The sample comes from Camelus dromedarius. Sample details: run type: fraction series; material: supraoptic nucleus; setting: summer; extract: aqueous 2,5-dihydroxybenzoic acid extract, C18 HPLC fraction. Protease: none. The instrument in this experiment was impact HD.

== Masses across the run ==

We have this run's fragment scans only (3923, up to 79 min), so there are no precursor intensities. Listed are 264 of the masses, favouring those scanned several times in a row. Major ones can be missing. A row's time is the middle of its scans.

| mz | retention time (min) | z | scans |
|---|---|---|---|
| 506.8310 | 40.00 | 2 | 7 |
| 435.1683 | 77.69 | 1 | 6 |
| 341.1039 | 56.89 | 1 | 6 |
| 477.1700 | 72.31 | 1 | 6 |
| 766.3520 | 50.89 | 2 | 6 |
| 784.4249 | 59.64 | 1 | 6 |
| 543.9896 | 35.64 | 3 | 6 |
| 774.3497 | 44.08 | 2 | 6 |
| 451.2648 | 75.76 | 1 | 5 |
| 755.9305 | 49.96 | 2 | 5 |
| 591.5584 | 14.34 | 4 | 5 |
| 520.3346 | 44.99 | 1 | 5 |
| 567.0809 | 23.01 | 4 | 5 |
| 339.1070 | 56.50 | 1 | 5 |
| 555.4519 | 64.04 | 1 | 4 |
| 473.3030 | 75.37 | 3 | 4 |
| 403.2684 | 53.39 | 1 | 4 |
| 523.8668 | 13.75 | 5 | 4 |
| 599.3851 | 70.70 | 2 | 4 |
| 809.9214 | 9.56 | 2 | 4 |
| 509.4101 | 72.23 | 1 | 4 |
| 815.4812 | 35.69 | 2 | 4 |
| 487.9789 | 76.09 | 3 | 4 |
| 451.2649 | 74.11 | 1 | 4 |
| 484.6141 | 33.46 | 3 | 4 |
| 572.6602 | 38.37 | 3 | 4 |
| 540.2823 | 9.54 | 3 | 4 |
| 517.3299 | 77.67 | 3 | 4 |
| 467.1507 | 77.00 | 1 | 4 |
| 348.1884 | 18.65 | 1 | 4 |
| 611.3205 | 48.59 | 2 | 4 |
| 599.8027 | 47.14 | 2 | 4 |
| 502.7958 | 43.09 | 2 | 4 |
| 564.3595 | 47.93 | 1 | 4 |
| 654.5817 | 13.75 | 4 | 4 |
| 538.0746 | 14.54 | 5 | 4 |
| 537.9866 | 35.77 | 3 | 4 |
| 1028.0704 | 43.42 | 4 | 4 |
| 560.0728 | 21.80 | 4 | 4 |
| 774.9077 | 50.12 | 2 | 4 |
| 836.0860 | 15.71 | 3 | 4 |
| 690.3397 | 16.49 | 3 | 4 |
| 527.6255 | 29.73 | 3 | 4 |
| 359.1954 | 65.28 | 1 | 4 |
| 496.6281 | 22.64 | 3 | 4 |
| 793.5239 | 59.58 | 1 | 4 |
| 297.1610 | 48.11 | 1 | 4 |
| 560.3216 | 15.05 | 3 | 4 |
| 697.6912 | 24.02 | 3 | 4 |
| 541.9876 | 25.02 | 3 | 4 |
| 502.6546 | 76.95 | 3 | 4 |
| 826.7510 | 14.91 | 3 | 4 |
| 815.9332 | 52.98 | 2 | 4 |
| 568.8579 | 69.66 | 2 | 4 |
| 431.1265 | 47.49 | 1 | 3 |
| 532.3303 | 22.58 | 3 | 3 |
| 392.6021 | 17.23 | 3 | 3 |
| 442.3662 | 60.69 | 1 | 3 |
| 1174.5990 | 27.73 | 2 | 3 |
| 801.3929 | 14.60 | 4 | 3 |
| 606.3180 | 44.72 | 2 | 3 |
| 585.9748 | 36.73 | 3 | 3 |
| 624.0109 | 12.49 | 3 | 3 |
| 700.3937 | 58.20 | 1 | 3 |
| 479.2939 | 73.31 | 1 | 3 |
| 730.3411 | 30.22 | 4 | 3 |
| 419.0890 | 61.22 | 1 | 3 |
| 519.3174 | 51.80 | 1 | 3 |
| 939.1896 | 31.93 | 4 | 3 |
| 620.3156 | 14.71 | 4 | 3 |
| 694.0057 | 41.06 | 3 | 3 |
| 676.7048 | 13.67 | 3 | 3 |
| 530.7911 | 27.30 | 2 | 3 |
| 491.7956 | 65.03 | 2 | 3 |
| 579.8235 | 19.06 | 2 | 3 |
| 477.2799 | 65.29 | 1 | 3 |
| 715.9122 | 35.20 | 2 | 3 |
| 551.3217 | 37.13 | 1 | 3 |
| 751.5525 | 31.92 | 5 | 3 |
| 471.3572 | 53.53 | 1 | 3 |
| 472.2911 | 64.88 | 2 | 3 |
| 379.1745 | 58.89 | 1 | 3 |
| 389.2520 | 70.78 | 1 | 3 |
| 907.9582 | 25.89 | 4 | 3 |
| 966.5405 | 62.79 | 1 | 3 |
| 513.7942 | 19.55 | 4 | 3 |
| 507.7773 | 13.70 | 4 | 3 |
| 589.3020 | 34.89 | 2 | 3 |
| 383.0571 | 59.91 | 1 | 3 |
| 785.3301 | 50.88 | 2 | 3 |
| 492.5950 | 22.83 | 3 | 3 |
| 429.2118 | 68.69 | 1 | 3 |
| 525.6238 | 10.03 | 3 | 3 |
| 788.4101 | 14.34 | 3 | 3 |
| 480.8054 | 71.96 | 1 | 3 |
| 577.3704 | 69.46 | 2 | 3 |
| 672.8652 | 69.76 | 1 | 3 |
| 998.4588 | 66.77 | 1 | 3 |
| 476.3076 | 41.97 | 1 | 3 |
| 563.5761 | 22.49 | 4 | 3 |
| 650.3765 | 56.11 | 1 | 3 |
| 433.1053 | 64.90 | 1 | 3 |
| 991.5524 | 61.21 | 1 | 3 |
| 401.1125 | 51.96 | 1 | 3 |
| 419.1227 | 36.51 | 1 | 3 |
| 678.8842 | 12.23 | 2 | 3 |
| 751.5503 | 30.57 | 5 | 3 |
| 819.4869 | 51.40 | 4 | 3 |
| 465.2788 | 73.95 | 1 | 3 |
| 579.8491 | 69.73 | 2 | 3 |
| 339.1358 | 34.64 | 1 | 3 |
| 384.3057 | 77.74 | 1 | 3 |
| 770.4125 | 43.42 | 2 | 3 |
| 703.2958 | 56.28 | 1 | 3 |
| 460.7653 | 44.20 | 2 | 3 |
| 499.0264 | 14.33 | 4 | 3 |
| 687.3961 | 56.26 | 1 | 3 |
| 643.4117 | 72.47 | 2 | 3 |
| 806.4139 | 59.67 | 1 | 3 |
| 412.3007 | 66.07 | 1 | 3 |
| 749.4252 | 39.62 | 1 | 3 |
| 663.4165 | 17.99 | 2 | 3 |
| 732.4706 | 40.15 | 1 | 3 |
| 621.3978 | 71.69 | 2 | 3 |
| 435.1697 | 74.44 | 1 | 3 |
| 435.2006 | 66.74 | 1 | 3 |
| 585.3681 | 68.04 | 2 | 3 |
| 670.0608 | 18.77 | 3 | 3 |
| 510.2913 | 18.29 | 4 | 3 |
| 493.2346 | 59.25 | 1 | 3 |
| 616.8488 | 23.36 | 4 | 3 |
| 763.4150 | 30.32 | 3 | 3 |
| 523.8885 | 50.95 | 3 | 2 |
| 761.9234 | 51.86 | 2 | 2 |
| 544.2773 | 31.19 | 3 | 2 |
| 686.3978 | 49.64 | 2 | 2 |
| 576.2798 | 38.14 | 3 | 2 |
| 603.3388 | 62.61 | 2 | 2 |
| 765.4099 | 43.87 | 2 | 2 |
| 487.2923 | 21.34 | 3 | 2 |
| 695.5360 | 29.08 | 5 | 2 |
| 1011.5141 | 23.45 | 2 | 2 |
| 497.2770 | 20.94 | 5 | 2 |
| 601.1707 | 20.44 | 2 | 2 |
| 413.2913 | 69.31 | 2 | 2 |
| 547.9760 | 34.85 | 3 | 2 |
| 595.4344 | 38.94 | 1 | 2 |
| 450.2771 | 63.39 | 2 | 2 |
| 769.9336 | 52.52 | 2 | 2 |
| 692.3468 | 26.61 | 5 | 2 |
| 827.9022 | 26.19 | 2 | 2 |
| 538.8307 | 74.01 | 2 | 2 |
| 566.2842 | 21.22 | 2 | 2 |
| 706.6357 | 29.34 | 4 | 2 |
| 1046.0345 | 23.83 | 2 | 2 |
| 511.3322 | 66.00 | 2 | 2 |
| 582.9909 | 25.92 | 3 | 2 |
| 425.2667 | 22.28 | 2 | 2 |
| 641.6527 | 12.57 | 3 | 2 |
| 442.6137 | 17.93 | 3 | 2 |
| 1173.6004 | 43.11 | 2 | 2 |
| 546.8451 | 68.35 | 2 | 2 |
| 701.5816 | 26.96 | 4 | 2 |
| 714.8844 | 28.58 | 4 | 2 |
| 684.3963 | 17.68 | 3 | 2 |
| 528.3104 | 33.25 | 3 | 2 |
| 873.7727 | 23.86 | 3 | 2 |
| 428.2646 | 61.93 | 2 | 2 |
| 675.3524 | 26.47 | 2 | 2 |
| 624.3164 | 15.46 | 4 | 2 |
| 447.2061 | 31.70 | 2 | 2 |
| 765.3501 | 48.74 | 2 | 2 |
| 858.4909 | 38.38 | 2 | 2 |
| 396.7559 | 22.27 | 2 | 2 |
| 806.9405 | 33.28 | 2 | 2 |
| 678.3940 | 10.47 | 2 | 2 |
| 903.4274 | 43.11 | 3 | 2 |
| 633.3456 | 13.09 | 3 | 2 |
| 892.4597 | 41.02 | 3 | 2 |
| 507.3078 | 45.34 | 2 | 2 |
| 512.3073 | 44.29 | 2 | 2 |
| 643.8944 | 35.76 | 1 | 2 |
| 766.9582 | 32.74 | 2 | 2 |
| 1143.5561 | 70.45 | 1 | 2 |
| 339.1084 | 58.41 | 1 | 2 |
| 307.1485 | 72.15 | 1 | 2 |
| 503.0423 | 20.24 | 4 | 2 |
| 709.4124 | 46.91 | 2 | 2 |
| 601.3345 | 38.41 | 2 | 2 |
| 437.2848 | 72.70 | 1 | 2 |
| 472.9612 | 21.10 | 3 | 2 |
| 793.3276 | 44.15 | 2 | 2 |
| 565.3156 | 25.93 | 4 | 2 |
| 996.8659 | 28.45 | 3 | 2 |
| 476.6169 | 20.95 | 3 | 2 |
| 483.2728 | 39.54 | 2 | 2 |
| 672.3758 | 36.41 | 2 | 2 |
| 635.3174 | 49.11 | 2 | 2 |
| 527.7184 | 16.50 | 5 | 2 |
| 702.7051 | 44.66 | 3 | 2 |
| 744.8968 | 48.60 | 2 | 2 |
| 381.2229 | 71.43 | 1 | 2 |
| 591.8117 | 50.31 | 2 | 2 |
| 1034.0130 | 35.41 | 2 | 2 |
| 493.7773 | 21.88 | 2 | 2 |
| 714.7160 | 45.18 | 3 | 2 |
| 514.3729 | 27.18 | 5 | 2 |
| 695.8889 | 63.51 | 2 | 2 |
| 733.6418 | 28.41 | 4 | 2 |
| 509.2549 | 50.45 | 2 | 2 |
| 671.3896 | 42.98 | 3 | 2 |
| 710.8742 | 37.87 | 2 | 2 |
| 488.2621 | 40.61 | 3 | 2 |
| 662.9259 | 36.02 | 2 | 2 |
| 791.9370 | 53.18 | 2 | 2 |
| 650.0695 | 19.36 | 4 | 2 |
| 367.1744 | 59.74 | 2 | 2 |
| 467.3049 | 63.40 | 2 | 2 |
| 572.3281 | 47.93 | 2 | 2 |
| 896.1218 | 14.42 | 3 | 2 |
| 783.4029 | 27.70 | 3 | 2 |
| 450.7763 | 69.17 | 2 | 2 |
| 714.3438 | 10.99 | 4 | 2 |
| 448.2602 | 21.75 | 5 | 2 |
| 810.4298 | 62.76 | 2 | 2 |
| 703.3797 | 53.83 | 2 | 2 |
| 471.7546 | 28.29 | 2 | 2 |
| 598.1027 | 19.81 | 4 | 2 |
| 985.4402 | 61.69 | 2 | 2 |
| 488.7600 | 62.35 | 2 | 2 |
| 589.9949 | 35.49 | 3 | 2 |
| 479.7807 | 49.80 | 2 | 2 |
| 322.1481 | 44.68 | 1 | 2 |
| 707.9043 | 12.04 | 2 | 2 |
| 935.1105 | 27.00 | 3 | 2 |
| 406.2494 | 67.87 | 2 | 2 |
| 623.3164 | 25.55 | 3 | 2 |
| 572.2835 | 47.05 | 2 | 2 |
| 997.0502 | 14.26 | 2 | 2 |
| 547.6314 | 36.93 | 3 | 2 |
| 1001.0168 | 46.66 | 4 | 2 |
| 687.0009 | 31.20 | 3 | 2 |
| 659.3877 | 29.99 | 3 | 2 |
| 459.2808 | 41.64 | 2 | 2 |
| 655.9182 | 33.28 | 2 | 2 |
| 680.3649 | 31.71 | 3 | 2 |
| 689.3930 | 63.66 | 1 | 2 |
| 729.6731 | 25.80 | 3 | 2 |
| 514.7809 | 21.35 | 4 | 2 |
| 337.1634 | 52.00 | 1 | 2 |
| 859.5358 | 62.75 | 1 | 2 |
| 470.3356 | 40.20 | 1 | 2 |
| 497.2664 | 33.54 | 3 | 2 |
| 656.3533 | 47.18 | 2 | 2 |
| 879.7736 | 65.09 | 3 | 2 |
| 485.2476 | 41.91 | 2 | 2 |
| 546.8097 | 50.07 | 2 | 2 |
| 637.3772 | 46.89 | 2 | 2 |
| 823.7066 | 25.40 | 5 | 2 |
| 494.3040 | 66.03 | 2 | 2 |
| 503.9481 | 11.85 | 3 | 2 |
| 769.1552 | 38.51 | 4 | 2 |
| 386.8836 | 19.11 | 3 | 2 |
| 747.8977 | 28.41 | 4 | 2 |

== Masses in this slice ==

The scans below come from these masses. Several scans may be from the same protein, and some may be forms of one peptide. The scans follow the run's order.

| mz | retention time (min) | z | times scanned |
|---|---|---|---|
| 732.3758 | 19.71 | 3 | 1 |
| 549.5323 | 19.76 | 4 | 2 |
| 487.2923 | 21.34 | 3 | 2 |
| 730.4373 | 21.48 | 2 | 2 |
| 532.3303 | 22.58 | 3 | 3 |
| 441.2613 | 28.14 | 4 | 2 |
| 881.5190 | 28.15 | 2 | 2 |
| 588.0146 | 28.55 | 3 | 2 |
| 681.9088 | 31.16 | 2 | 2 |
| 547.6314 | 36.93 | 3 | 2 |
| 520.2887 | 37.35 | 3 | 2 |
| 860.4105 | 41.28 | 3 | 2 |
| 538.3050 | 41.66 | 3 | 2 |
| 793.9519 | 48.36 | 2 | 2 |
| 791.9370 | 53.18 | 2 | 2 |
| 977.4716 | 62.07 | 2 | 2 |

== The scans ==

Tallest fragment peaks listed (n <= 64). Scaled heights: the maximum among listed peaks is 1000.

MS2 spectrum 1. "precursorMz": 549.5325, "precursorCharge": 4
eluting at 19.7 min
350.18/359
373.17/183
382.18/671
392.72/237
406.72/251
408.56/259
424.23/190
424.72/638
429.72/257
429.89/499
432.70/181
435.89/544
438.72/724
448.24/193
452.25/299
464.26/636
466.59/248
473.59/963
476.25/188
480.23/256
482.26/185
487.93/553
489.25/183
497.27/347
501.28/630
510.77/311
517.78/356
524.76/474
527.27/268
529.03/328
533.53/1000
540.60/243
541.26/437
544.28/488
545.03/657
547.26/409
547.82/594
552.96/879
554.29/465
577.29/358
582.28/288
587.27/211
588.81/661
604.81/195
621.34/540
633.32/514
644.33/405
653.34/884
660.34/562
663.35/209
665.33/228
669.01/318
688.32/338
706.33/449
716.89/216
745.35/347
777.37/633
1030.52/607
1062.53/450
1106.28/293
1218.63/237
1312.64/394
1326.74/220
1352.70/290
Shortlist:
  SREKM[+15.9949]DLTAKELAEEKETA | 0.99
From: Malate dehydrogenase (Cadr_000018231, A0A5N4D7Q9)
Fragment assignments:
ion	m/z
y(4)	448.24
y(5)	577.29
y(6)	706.33
y(7)	777.37
y(11)	1218.63
y(12)²⁺	660.34
y(13)²⁺	716.89
b(4)	501.28
b(6)²⁺	382.18
b(7)²⁺	438.72
b(8)²⁺	489.25
b(9)²⁺	524.76
b(9)³⁺	350.18
b(10)²⁺	588.81
b(11)²⁺	653.34
b(11)³⁺	435.89
b(12)³⁺	473.59
b(13)³⁺	497.27
b(17)³⁺	669.01
y(6)-H2O	688.32
b(6)-H2O	745.35
b(7)-H2O²⁺	429.72
b(8)-H2O²⁺	480.23
b(9)-H2O	1030.52
b(11)-H2O²⁺	644.33
precursor-CH4SO⁴⁺	533.53
precursor-H2O⁴⁺	545.03

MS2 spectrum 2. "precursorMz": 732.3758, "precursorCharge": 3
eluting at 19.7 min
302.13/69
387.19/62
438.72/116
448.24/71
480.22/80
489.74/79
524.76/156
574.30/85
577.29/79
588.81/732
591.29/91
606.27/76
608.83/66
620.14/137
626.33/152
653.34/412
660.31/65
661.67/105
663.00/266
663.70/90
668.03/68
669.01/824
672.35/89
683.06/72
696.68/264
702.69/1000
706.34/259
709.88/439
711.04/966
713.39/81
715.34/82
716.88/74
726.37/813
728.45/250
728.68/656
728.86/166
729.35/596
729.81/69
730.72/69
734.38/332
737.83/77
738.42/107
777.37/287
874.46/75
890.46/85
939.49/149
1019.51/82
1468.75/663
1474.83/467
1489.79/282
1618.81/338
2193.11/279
The same neutral mass as scan 1, at another charge and at about the same time. Shared peaks include that scan's b(9)²⁺, b(10)²⁺, b(11)²⁺, y(4), y(5), y(6), y(7) and y(13)²⁺.
Shortlist:
  SREKM[+15.9949]DLTAKELAEEKETA | 0.99
From: Malate dehydrogenase (Cadr_000018231, A0A5N4D7Q9)
Fragment assignments:
ion	m/z
y(4)	448.24
y(5)	577.29
y(6)	706.34
y(7)	777.37
y(8)	890.46
y(9)	1019.51
y(10)²⁺	574.30
y(13)²⁺	716.88
b(7)²⁺	438.72
b(9)²⁺	524.76
b(10)²⁺	588.81
b(11)²⁺	653.34
b(12)²⁺	709.88
b(13)	1489.79
b(14)	1618.81
b(15)²⁺	874.46
y(3)-H2O	302.13
precursor-CH4SO³⁺	711.04
precursor-H2O³⁺	726.37
int EEK	387.19

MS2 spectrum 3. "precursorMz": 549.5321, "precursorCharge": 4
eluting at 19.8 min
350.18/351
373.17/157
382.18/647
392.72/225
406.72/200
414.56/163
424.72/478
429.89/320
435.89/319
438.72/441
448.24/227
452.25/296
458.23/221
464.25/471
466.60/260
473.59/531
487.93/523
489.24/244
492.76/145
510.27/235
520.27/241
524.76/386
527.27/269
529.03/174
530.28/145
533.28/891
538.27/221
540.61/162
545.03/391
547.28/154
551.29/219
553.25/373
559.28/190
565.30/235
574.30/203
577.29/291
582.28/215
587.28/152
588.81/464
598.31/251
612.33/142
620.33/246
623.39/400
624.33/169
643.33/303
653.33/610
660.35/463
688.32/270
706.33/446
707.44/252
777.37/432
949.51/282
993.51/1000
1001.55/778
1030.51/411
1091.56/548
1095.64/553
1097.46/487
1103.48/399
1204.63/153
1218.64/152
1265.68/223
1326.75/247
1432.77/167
Same precursor as scan 1 and at about the same time. Shared peaks include that scan's b(11)³⁺, b(12)³⁺, y(4), y(5), y(6), y(7), y(11) and y(12)²⁺.
Shortlist:
  SREKM[+15.9949]DLTAKELAEEKETA | 0.99
From: Malate dehydrogenase (Cadr_000018231, A0A5N4D7Q9)
Fragment assignments:
ion	m/z
y(4)	448.24
y(5)	577.29
y(6)	706.33
y(7)	777.37
y(10)²⁺	574.30
y(11)	1218.64
y(12)²⁺	660.35
y(13)	1432.77
b(6)²⁺	382.18
b(7)²⁺	438.72
b(8)²⁺	489.24
b(9)²⁺	524.76
b(9)³⁺	350.18
b(10)²⁺	588.81
b(11)²⁺	653.33
b(11)³⁺	435.89
b(12)³⁺	473.59
y(5)-H2O	559.28
y(6)-H2O	688.32
y(10)-H2O²⁺	565.30
b(9)-H2O	1030.51
precursor-H2O⁴⁺	545.03
int AEEK	458.23

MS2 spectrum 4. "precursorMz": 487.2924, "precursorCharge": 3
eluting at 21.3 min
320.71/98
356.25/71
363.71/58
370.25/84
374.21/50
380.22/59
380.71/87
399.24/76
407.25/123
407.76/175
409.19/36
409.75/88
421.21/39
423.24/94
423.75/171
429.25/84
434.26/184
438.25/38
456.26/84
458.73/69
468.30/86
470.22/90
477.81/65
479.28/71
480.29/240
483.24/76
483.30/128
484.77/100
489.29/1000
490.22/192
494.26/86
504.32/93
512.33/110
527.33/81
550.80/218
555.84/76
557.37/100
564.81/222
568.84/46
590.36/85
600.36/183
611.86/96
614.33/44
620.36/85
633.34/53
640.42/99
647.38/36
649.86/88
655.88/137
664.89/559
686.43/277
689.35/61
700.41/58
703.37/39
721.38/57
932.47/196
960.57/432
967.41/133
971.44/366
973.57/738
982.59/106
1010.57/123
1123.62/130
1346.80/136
Shortlist:
  IERIKVSKASSEL | 0.99
From: Guanine nucleotide-binding protein subunit gamma (Cadr_000025124, A0A5N4CJN5)
Fragment assignments:
ion	m/z
y(7)	721.38
y(12)	1346.80
b(3)	399.24
b(4)	512.33
b(5)	640.42
b(5)²⁺	320.71
b(6)²⁺	370.25
b(8)²⁺	477.81
b(11)²⁺	600.36
b(12)²⁺	664.89
y(7)-H2O	703.37
b(9)-H2O²⁺	504.32
b(12)-H2O²⁺	655.88

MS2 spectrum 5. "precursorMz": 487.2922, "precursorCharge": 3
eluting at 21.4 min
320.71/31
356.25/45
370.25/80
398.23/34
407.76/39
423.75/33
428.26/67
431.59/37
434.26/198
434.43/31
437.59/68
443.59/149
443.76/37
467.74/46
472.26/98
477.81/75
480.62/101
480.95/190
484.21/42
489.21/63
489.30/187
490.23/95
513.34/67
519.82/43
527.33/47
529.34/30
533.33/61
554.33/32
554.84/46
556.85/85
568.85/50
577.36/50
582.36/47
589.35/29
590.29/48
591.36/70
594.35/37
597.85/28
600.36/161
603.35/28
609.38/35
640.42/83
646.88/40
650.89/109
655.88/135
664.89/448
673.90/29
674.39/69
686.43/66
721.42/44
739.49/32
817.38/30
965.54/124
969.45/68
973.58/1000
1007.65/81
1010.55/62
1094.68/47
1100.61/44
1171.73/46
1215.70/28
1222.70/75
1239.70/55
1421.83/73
Same precursor as scan 4 and at about the same time. Shared peaks include scan 4's b(5), b(5)²⁺, b(6)²⁺, b(8)²⁺, b(11)²⁺ and b(12)²⁺.
Shortlist:
  IERIKVSKASSEL | 0.99
From: Guanine nucleotide-binding protein subunit gamma (Cadr_000025124, A0A5N4CJN5)
Fragment assignments:
ion	m/z
y(11)²⁺	609.38
y(12)²⁺	673.90
b(5)	640.42
b(5)²⁺	320.71
b(6)	739.49
b(6)²⁺	370.25
b(8)²⁺	477.81
b(9)²⁺	513.34
b(10)²⁺	556.85
b(11)²⁺	600.36
b(12)²⁺	664.89
b(9)-H2O	1007.65
b(10)-H2O	1094.68
b(11)-H2O²⁺	591.36
b(12)-H2O²⁺	655.88
int ERIK	527.33

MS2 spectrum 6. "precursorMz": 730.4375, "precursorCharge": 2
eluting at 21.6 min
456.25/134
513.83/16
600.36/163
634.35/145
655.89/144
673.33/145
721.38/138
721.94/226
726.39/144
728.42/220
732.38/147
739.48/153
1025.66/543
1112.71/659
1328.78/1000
Shortlist:
  IERIKVSKASSEL | 0.99
From: Guanine nucleotide-binding protein subunit gamma (Cadr_000025124, A0A5N4CJN5)
Fragment assignments:
ion	m/z
y(6)	634.35
y(7)	721.38
b(6)	739.48
b(9)	1025.66
b(10)	1112.71
b(11)²⁺	600.36
b(12)	1328.78
b(12)-H2O²⁺	655.89
precursor-NH3²⁺	721.94

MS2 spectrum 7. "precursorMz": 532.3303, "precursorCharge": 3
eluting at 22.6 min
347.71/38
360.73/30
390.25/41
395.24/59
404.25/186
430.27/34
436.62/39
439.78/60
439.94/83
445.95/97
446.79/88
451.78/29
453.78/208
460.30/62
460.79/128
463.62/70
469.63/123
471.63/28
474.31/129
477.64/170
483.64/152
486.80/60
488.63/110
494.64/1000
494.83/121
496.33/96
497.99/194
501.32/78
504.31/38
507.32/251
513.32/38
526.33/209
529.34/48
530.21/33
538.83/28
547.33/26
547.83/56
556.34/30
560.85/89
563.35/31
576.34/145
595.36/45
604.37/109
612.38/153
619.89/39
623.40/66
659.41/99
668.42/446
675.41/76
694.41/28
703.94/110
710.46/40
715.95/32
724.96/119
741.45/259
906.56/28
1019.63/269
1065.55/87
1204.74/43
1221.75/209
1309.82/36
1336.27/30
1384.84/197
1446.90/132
Shortlist:
  LPQRKPSLVTSKLAG | 0.99
From: cAMP-regulated phosphoprotein 19 (Cadr_000005327, A0A5N4E3B9)
Fragment assignments:
ion	m/z
y(6)	576.34
y(7)	675.41
y(10)²⁺	486.80
y(13)	1384.84
y(14)²⁺	741.45
y(14)³⁺	494.64
b(5)	623.40
b(6)²⁺	360.73
b(7)²⁺	404.25
b(8)²⁺	460.79
b(9)	1019.63
b(10)²⁺	560.85
b(11)²⁺	604.37
b(12)²⁺	668.42
b(13)²⁺	724.96
y(12)-H2O²⁺	619.89
b(7)-H2O²⁺	395.24
b(8)-H2O²⁺	451.78
b(9)-H2O²⁺	501.32
b(11)-H2O²⁺	595.36
b(12)-H2O²⁺	659.41
b(13)-H2O²⁺	715.95
precursor-H2O³⁺	526.33
int TSKL	430.27
int PQRKPS	694.41

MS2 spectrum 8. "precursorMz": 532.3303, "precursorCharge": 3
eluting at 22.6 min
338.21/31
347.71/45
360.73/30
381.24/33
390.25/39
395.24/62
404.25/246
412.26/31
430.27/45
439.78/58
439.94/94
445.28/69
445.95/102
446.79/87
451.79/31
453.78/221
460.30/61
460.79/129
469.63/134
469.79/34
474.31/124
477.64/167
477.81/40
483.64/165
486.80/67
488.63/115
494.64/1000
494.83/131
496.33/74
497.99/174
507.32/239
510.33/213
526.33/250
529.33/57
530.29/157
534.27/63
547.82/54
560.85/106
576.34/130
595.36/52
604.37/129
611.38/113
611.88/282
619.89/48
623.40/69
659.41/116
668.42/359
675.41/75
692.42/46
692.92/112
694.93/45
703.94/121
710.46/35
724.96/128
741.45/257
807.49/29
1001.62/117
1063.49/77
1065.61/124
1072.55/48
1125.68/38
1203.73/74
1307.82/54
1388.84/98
The same precursor as scan 7 and at about the same time. Shared peaks include scan 7's b(11)²⁺, b(12)²⁺, b(13)²⁺, y(6), y(7), y(10)²⁺, y(14)²⁺ and y(14)³⁺.
Shortlist:
  LPQRKPSLVTSKLAG | 0.99
From: cAMP-regulated phosphoprotein 19 (Cadr_000005327, A0A5N4E3B9)
Fragment assignments:
ion	m/z
y(6)	576.34
y(7)	675.41
y(7)²⁺	338.21
y(10)²⁺	486.80
y(13)²⁺	692.92
y(14)²⁺	741.45
y(14)³⁺	494.64
b(5)	623.40
b(6)²⁺	360.73
b(7)	807.49
b(7)²⁺	404.25
b(8)²⁺	460.79
b(9)²⁺	510.33
b(10)²⁺	560.85
b(11)²⁺	604.37
b(12)²⁺	668.42
b(13)²⁺	724.96
y(12)-H2O²⁺	619.89
b(7)-H2O²⁺	395.24
b(8)-H2O²⁺	451.79
b(9)-H2O	1001.62
b(11)-H2O²⁺	595.36
b(12)-H2O²⁺	659.41
precursor-H2O³⁺	526.33
int TSKL	430.27

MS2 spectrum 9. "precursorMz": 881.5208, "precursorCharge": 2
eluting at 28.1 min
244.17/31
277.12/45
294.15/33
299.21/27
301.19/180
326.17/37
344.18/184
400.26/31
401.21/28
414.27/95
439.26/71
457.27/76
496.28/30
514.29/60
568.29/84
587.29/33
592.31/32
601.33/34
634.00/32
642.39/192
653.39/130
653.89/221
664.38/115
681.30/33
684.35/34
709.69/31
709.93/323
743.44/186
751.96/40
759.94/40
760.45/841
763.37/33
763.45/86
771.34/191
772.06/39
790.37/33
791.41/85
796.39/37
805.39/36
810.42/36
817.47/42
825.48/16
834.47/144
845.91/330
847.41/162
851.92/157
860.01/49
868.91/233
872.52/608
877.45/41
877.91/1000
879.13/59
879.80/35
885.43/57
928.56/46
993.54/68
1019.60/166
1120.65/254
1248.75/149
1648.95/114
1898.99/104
Shortlist:
  LETLGKTGKAVSYLGPK | 0.99
From: Copper transport protein ATOX1 (Cadr_000004922, A0A5N4ECW3)
Fragment assignments:
ion	m/z
y(2)	244.17
y(3)	301.19
y(4)	414.27
y(6)	664.38
y(7)	763.45
y(8)	834.47
y(10)	1019.60
y(11)	1120.65
y(12)	1248.75
y(13)²⁺	653.39
y(14)²⁺	709.93
y(15)²⁺	760.45
y(16)	1648.95
b(3)	344.18
b(4)	457.27
b(5)	514.29
b(6)	642.39
b(7)	743.44
b(9)	928.56
b(15)²⁺	759.94
y(8)-NH3	817.47
y(15)-NH3²⁺	751.96
b(3)-H2O	326.17
b(4)-H2O	439.26
b(5)-H2O	496.28
precursor-H2O²⁺	872.52
int LGK	299.21
int TLGK	400.26
int ETLG	401.21

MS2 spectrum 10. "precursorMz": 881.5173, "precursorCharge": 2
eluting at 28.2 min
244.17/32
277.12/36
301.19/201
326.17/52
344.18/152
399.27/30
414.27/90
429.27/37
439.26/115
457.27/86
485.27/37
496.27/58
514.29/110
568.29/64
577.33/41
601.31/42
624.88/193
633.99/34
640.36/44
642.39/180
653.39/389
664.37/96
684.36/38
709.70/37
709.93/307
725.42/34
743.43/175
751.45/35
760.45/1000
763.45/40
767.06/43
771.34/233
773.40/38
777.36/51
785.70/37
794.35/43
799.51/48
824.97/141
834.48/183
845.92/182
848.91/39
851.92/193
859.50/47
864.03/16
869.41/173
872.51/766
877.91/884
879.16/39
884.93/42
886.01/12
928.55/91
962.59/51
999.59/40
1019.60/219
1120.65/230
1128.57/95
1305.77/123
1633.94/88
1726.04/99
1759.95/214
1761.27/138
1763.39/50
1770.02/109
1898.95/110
The same precursor as scan 9 and at about the same time. Shared peaks include that scan's y(6), y(7), y(8), y(10), y(11), y(13)²⁺, y(14)²⁺ and y(15)²⁺.
Shortlist:
  LETLGKTGKAVSYLGPK | 0.99
From: Copper transport protein ATOX1 (Cadr_000004922, A0A5N4ECW3)
Fragment assignments:
ion	m/z
y(2)	244.17
y(3)	301.19
y(4)	414.27
y(5)	577.33
y(6)	664.37
y(7)	763.45
y(8)	834.48
y(9)	962.59
y(10)	1019.60
y(11)	1120.65
y(12)²⁺	624.88
y(13)	1305.77
y(13)²⁺	653.39
y(14)²⁺	709.93
y(15)²⁺	760.45
y(16)²⁺	824.97
b(3)	344.18
b(4)	457.27
b(5)	514.29
b(6)	642.39
b(7)	743.43
b(9)	928.55
b(10)	999.59
y(15)-H2O²⁺	751.45
b(3)-H2O	326.17
b(4)-H2O	439.26
b(5)-H2O	496.27
b(7)-H2O	725.42
a(4)	429.27
precursor-H2O²⁺	872.51

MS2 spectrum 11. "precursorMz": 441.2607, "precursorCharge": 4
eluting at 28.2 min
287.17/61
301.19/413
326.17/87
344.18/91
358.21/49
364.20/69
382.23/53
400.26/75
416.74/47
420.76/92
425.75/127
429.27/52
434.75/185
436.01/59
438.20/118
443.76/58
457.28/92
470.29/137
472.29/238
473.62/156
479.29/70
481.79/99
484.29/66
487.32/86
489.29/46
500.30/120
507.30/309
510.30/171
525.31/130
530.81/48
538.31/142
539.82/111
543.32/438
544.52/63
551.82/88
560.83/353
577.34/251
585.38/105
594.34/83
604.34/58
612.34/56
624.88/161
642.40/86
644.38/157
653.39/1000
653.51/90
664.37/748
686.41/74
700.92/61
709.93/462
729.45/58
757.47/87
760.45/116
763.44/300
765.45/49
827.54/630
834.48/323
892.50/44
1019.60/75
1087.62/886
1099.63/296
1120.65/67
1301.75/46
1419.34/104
Same neutral mass as scan 10, in a different charge state and at about the same time. Recurring here: that scan's y(7), y(8), y(10), y(11), y(12)²⁺, y(13)²⁺, y(14)²⁺ and y(15)²⁺.
Shortlist:
  LETLGKTGKAVSYLGPK | 0.99
From: Copper transport protein ATOX1 (Cadr_000004922, A0A5N4ECW3)
Fragment assignments:
ion	m/z
y(3)	301.19
y(5)	577.34
y(6)	664.37
y(7)	763.44
y(7)²⁺	382.23
y(8)	834.48
y(9)²⁺	481.79
y(10)	1019.60
y(10)²⁺	510.30
y(11)	1120.65
y(11)²⁺	560.83
y(12)²⁺	624.88
y(13)²⁺	653.39
y(14)²⁺	709.93
y(14)³⁺	473.62
y(15)²⁺	760.45
y(15)³⁺	507.30
b(3)	344.18
b(6)	642.40
b(10)²⁺	500.30
y(11)-H2O²⁺	551.82
y(13)-H2O²⁺	644.38
y(14)-H2O²⁺	700.92
b(3)-H2O	326.17
int GKT	287.17
int TGKA	358.21
int TLGK	400.26

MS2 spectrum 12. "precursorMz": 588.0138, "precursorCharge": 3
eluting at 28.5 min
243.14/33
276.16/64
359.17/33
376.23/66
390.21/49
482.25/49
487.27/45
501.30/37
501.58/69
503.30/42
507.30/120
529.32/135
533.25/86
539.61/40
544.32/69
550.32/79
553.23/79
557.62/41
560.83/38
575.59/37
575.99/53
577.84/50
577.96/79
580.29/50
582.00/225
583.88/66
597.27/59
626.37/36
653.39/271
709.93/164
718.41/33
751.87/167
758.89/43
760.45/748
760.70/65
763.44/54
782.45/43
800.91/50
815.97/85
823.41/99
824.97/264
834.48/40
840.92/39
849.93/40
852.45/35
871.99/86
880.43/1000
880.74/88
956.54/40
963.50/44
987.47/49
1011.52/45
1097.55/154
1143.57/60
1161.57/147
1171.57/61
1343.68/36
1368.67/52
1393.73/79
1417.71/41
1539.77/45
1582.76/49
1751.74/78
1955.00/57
Same neutral mass as scan 10, in a different charge state and at about the same time. Recurring here: scan 10's y(7), y(8), y(13)²⁺, y(14)²⁺, y(15)²⁺ and y(16)²⁺.
Shortlist:
  LETLGKTGKAVSYLGPK | 0.90
From: Copper transport protein ATOX1 (Cadr_000004922, A0A5N4ECW3)
Fragment assignments:
ion	m/z
y(7)	763.44
y(8)	834.48
y(11)²⁺	560.83
y(13)²⁺	653.39
y(14)²⁺	709.93
y(15)²⁺	760.45
y(15)³⁺	507.30
y(16)²⁺	824.97
y(16)³⁺	550.32
b(2)	243.14
y(10)-H2O²⁺	501.30
y(16)-H2O²⁺	815.97
b(8)-H2O	782.45

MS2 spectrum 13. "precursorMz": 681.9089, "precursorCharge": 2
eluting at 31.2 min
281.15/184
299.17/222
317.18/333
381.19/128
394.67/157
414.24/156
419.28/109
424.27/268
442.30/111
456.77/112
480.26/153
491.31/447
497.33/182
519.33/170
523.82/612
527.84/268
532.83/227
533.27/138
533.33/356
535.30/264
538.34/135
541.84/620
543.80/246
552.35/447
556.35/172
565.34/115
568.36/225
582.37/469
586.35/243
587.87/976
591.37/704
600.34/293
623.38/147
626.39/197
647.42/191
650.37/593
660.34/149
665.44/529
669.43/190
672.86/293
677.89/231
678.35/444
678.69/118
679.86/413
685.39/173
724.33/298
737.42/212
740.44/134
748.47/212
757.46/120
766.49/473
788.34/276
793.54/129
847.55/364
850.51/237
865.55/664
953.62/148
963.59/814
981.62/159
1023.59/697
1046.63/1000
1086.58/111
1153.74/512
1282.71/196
Shortlist:
  STKPVLNKLTVY | 0.99
From: ceramidase (Cadr_000026560, A0A5N4CFI8)
Fragment assignments:
ion	m/z
y(2)	281.15
y(5)	623.38
y(6)	737.42
y(7)	850.51
y(9)	1046.63
y(9)²⁺	523.82
y(10)²⁺	587.87
b(3)	317.18
b(4)	414.24
b(6)	626.39
b(7)	740.44
b(9)	981.62
b(9)²⁺	491.31
b(10)²⁺	541.84
b(11)²⁺	591.37
b(3)-H2O	299.17
b(10)-H2O²⁺	532.83
b(11)-H2O²⁺	582.37
a(9)	953.62
int KLTV	442.30
int PVLNK	552.35
int PVLNKL	665.44

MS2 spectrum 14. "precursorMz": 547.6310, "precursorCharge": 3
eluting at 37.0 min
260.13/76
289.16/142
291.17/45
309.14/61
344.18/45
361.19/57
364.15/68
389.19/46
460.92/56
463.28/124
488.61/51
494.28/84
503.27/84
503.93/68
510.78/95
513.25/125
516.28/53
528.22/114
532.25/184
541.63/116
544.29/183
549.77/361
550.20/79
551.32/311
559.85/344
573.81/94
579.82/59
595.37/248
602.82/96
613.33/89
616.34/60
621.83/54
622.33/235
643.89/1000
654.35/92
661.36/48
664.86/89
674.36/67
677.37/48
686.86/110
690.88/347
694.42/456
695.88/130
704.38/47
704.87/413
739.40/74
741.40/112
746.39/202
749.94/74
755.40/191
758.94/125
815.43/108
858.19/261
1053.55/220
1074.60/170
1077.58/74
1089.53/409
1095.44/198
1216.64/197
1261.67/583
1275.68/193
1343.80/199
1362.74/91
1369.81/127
Shortlist:
  YAELRAKSTPSGFTL | 0.99
From: Creatine kinase B-type (Cadr_000006514, A0A5N4E2R9)
Fragment assignments:
ion	m/z
y(14)²⁺	739.40
b(3)	364.15
b(6)	704.38
b(9)²⁺	510.78
b(11)²⁺	602.82
b(12)	1261.67
b(13)²⁺	704.87
b(14)²⁺	755.40
y(11)-H2O²⁺	573.81
b(6)-NH3²⁺	344.18
b(7)-NH3	815.43
b(12)-H2O²⁺	622.33
b(13)-H2O²⁺	695.88
b(14)-H2O²⁺	746.39
precursor-H2O³⁺	541.63
int PSGF	389.19

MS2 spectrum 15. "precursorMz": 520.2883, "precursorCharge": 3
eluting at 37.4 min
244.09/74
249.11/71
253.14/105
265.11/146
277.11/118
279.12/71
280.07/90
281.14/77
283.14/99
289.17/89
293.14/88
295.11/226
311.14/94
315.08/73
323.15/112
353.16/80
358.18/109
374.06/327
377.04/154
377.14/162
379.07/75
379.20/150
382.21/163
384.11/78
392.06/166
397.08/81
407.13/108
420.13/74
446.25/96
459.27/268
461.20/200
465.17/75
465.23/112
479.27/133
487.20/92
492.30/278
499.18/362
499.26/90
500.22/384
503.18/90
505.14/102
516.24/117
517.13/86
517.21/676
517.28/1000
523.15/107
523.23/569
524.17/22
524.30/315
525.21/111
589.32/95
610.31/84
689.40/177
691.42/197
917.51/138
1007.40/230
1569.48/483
Shortlist:
  PQGVPYPEAKIGRF | 0.99
From: Heat shock protein 105 kDa (Cadr_000012535, A0A5N4D9W0)
Fragment assignments:
ion	m/z
y(3)	379.20
y(4)	492.30
y(6)	691.42
y(8)	917.51
y(8)²⁺	459.27
y(10)²⁺	589.32
b(3)	283.14
b(4)	382.21
b(5)	479.27

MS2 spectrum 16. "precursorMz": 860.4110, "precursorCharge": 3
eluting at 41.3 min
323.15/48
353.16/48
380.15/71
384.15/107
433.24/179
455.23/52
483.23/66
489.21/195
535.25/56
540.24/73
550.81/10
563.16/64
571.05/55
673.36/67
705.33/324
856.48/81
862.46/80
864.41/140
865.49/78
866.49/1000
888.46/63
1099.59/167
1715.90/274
Shortlist: unidentified

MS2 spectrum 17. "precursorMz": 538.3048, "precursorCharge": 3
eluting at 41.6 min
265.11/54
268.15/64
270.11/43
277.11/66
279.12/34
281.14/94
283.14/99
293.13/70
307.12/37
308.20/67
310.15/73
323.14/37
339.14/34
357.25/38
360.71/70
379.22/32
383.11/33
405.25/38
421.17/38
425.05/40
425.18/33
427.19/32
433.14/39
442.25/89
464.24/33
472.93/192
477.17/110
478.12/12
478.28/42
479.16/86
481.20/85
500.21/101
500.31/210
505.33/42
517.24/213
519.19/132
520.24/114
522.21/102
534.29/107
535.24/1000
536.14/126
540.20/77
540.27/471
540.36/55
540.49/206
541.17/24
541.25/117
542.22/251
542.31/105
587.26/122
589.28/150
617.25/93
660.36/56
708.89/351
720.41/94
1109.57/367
Shortlist:
  PVPPLPEYGGKVRFG | 0.99
From: ATP synthase subunit b (Cadr_000010912, A0A5N4DUE1)
Fragment assignments:
ion	m/z
y(3)	379.22
y(4)	478.28
y(7)	720.41
y(7)²⁺	360.71
y(8)²⁺	442.25
y(10)	1109.57
y(12)²⁺	660.36
y(13)²⁺	708.89
y(13)³⁺	472.93

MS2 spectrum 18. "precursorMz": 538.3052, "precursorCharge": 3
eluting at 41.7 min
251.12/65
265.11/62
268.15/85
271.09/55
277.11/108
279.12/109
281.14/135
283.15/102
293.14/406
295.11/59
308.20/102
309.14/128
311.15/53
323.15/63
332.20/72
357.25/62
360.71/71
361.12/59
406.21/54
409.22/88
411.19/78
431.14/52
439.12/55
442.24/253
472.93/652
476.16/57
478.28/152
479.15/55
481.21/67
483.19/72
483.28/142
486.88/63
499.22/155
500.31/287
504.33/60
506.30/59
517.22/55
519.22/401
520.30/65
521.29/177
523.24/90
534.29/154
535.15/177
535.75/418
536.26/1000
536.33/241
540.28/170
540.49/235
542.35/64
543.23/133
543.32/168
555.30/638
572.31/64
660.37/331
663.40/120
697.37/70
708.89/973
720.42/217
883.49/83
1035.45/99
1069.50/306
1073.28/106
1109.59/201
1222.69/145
Same precursor as scan 17 and at about the same time. The peaks in common include that scan's y(4), y(7), y(7)²⁺, y(8)²⁺, y(10), y(12)²⁺, y(13)²⁺ and y(13)³⁺.
Shortlist:
  PVPPLPEYGGKVRFG | 0.99
From: ATP synthase subunit b (Cadr_000010912, A0A5N4DUE1)
Fragment assignments:
ion	m/z
y(4)	478.28
y(6)	663.40
y(6)²⁺	332.20
y(7)	720.42
y(7)²⁺	360.71
y(8)	883.49
y(8)²⁺	442.24
y(10)	1109.59
y(10)²⁺	555.30
y(11)	1222.69
y(12)²⁺	660.37
y(13)²⁺	708.89
y(13)³⁺	472.93
b(5)	504.33
int PPL	308.20
int YGGK	406.21
int PPLPE	534.29
int PPLPEY	697.37

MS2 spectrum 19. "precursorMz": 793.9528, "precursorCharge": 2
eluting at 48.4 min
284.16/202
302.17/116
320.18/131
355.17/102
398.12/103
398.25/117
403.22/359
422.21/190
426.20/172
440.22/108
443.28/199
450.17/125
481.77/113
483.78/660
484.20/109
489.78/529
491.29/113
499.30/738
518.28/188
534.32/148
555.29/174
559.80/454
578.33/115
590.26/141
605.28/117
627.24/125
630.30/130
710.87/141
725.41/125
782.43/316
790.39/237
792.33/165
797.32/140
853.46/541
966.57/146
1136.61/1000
Shortlist:
  RQLTPEQLSTLSTL | 0.99
From: Receptor-type tyrosine-protein phosphatase-like N (Cadr_000007384, A0A5N4E784)
Fragment assignments:
ion	m/z
y(3)	320.18
y(5)	534.32
b(3)	398.25
b(4)	499.30
b(6)	725.41
b(7)	853.46
b(8)²⁺	483.78
y(3)-H2O	302.17
b(9)-H2O²⁺	518.28
b(10)-H2O	1136.61
int PEQ	355.17
int TLST	403.22

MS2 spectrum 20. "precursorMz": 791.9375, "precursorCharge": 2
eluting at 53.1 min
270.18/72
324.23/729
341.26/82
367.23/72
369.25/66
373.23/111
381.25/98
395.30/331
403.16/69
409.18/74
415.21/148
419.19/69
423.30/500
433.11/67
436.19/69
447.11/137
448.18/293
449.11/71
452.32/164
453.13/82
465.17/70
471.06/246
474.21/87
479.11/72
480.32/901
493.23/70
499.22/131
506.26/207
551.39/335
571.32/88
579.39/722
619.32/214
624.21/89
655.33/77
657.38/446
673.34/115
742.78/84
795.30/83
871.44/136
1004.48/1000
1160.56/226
Shortlist:
  PLLVGVPASENPFKD | 0.90
From: Guanine nucleotide-binding protein subunit gamma (Cadr_000025124, A0A5N4CJN5)
Fragment assignments:
ion	m/z
y(4)	506.26
y(9)	1004.48
y(11)	1160.56
b(3)	324.23
b(4)	423.30
b(5)	480.32
b(6)	579.39
a(4)	395.30
a(5)	452.32
a(6)	551.39
int LVG	270.18
int LVGV	369.25
int PFK	373.23
int PASEN	499.22

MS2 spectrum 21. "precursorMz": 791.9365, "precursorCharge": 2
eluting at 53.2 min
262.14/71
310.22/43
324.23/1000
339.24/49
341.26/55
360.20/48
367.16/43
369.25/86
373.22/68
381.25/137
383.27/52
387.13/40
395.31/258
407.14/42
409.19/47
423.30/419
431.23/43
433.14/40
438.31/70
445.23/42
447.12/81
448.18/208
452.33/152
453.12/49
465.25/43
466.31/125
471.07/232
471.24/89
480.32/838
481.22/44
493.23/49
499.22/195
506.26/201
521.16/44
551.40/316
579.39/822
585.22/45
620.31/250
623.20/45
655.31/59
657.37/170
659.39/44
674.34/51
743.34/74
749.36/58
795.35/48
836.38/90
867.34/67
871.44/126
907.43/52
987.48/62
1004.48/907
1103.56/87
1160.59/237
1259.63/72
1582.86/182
The same precursor as scan 20 and at about the same time. The peaks in common include scan 20's b(3), b(4), b(5), b(6), y(4) and y(9).
Shortlist:
  PLLVGVPASENPFKD | 0.99
From: Guanine nucleotide-binding protein subunit gamma (Cadr_000025124, A0A5N4CJN5)
Fragment assignments:
ion	m/z
y(2)	262.14
y(4)	506.26
y(5)	620.31
y(6)	749.36
y(7)	836.38
y(8)	907.43
y(9)	1004.48
y(10)	1103.56
y(11)	1160.59
y(12)	1259.63
b(3)	324.23
b(4)	423.30
b(5)	480.32
b(6)	579.39
y(8)-H2O²⁺	445.23
y(9)-NH3	987.48
a(4)	395.31
a(5)	452.33
a(6)	551.40
precursor	1582.86
int LVGV	369.25
int LLVG	383.27
int PASEN	499.22

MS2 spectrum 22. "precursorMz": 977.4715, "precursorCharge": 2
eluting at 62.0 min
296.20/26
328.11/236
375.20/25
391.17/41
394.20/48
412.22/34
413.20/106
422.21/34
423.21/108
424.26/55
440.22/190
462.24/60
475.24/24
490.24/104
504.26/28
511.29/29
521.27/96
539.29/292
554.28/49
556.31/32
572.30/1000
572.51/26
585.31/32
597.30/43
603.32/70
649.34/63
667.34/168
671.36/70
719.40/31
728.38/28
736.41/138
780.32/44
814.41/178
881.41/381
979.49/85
Shortlist:
  VSM[+15.9949]GVISDGNSYGVPDDLL | 0.90
From: Malate dehydrogenase (Cadr_000018231, A0A5N4D7Q9)
Fragment assignments:
ion	m/z
y(4)	475.24
y(5)	572.30
y(6)	671.36
y(7)	728.38
b(4)	391.17
b(5)	490.24
b(6)	603.32
y(5)-H2O	554.28
b(6)-H2O	585.31
a(5)	462.24
int PDD	328.11

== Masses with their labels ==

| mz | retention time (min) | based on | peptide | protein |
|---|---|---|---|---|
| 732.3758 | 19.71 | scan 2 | SREKM[+15.9949]DLTAKELAEEKETA | Malate dehydrogenase (A0A5N4D7Q9) |
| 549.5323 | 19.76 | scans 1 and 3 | SREKM[+15.9949]DLTAKELAEEKETA | Malate dehydrogenase (A0A5N4D7Q9) |
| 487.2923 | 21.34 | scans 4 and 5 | IERIKVSKASSEL | Guanine nucleotide-binding protein subunit gamma (A0A5N4CJN5) |
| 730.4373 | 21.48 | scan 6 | IERIKVSKASSEL | Guanine nucleotide-binding protein subunit gamma (A0A5N4CJN5) |
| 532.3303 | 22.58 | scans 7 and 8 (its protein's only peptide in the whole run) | LPQRKPSLVTSKLAG | cAMP-regulated phosphoprotein 19 (A0A5N4E3B9) (rests on one peptide) |
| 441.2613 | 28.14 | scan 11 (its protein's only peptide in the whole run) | LETLGKTGKAVSYLGPK | Copper transport protein ATOX1 (A0A5N4ECW3) (rests on one peptide) |
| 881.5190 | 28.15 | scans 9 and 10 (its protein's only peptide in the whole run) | LETLGKTGKAVSYLGPK | Copper transport protein ATOX1 (A0A5N4ECW3) (rests on one peptide) |
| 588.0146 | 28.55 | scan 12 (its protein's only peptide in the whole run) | LETLGKTGKAVSYLGPK | Copper transport protein ATOX1 (A0A5N4ECW3) (rests on one peptide) |
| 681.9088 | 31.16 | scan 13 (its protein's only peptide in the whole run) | STKPVLNKLTVY | ceramidase (A0A5N4CFI8) (rests on one peptide) |
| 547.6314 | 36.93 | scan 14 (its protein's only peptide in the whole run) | YAELRAKSTPSGFTL | Creatine kinase B-type (A0A5N4E2R9) (rests on one peptide) |
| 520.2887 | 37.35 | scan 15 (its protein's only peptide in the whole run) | PQGVPYPEAKIGRF | Heat shock protein 105 kDa (A0A5N4D9W0) (rests on one peptide) |
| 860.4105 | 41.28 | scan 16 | no label | - |
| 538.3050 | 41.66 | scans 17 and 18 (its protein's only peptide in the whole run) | PVPPLPEYGGKVRFG | ATP synthase subunit b (A0A5N4DUE1) (rests on one peptide) |
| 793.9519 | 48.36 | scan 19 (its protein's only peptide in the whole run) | RQLTPEQLSTLSTL | Receptor-type tyrosine-protein phosphatase-like N (A0A5N4E784) (rests on one peptide) |
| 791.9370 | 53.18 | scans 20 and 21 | PLLVGVPASENPFKD | Guanine nucleotide-binding protein subunit gamma (A0A5N4CJN5) |
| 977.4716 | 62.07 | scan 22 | VSM[+15.9949]GVISDGNSYGVPDDLL | Malate dehydrogenase (A0A5N4D7Q9) |

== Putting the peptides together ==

- Scans 1, 2, 3 and 22: 2 peptides of Malate dehydrogenase (Cadr_000018231, A0A5N4D7Q9). These scans cover residues 267-285 and 309-327 of its 334 residues.
- Scans 4, 5, 6, 20 and 21: 2 peptides of Guanine nucleotide-binding protein subunit gamma (Cadr_000025124, A0A5N4CJN5). These scans cover residues 23-35 and 47-61 of its 68 residues.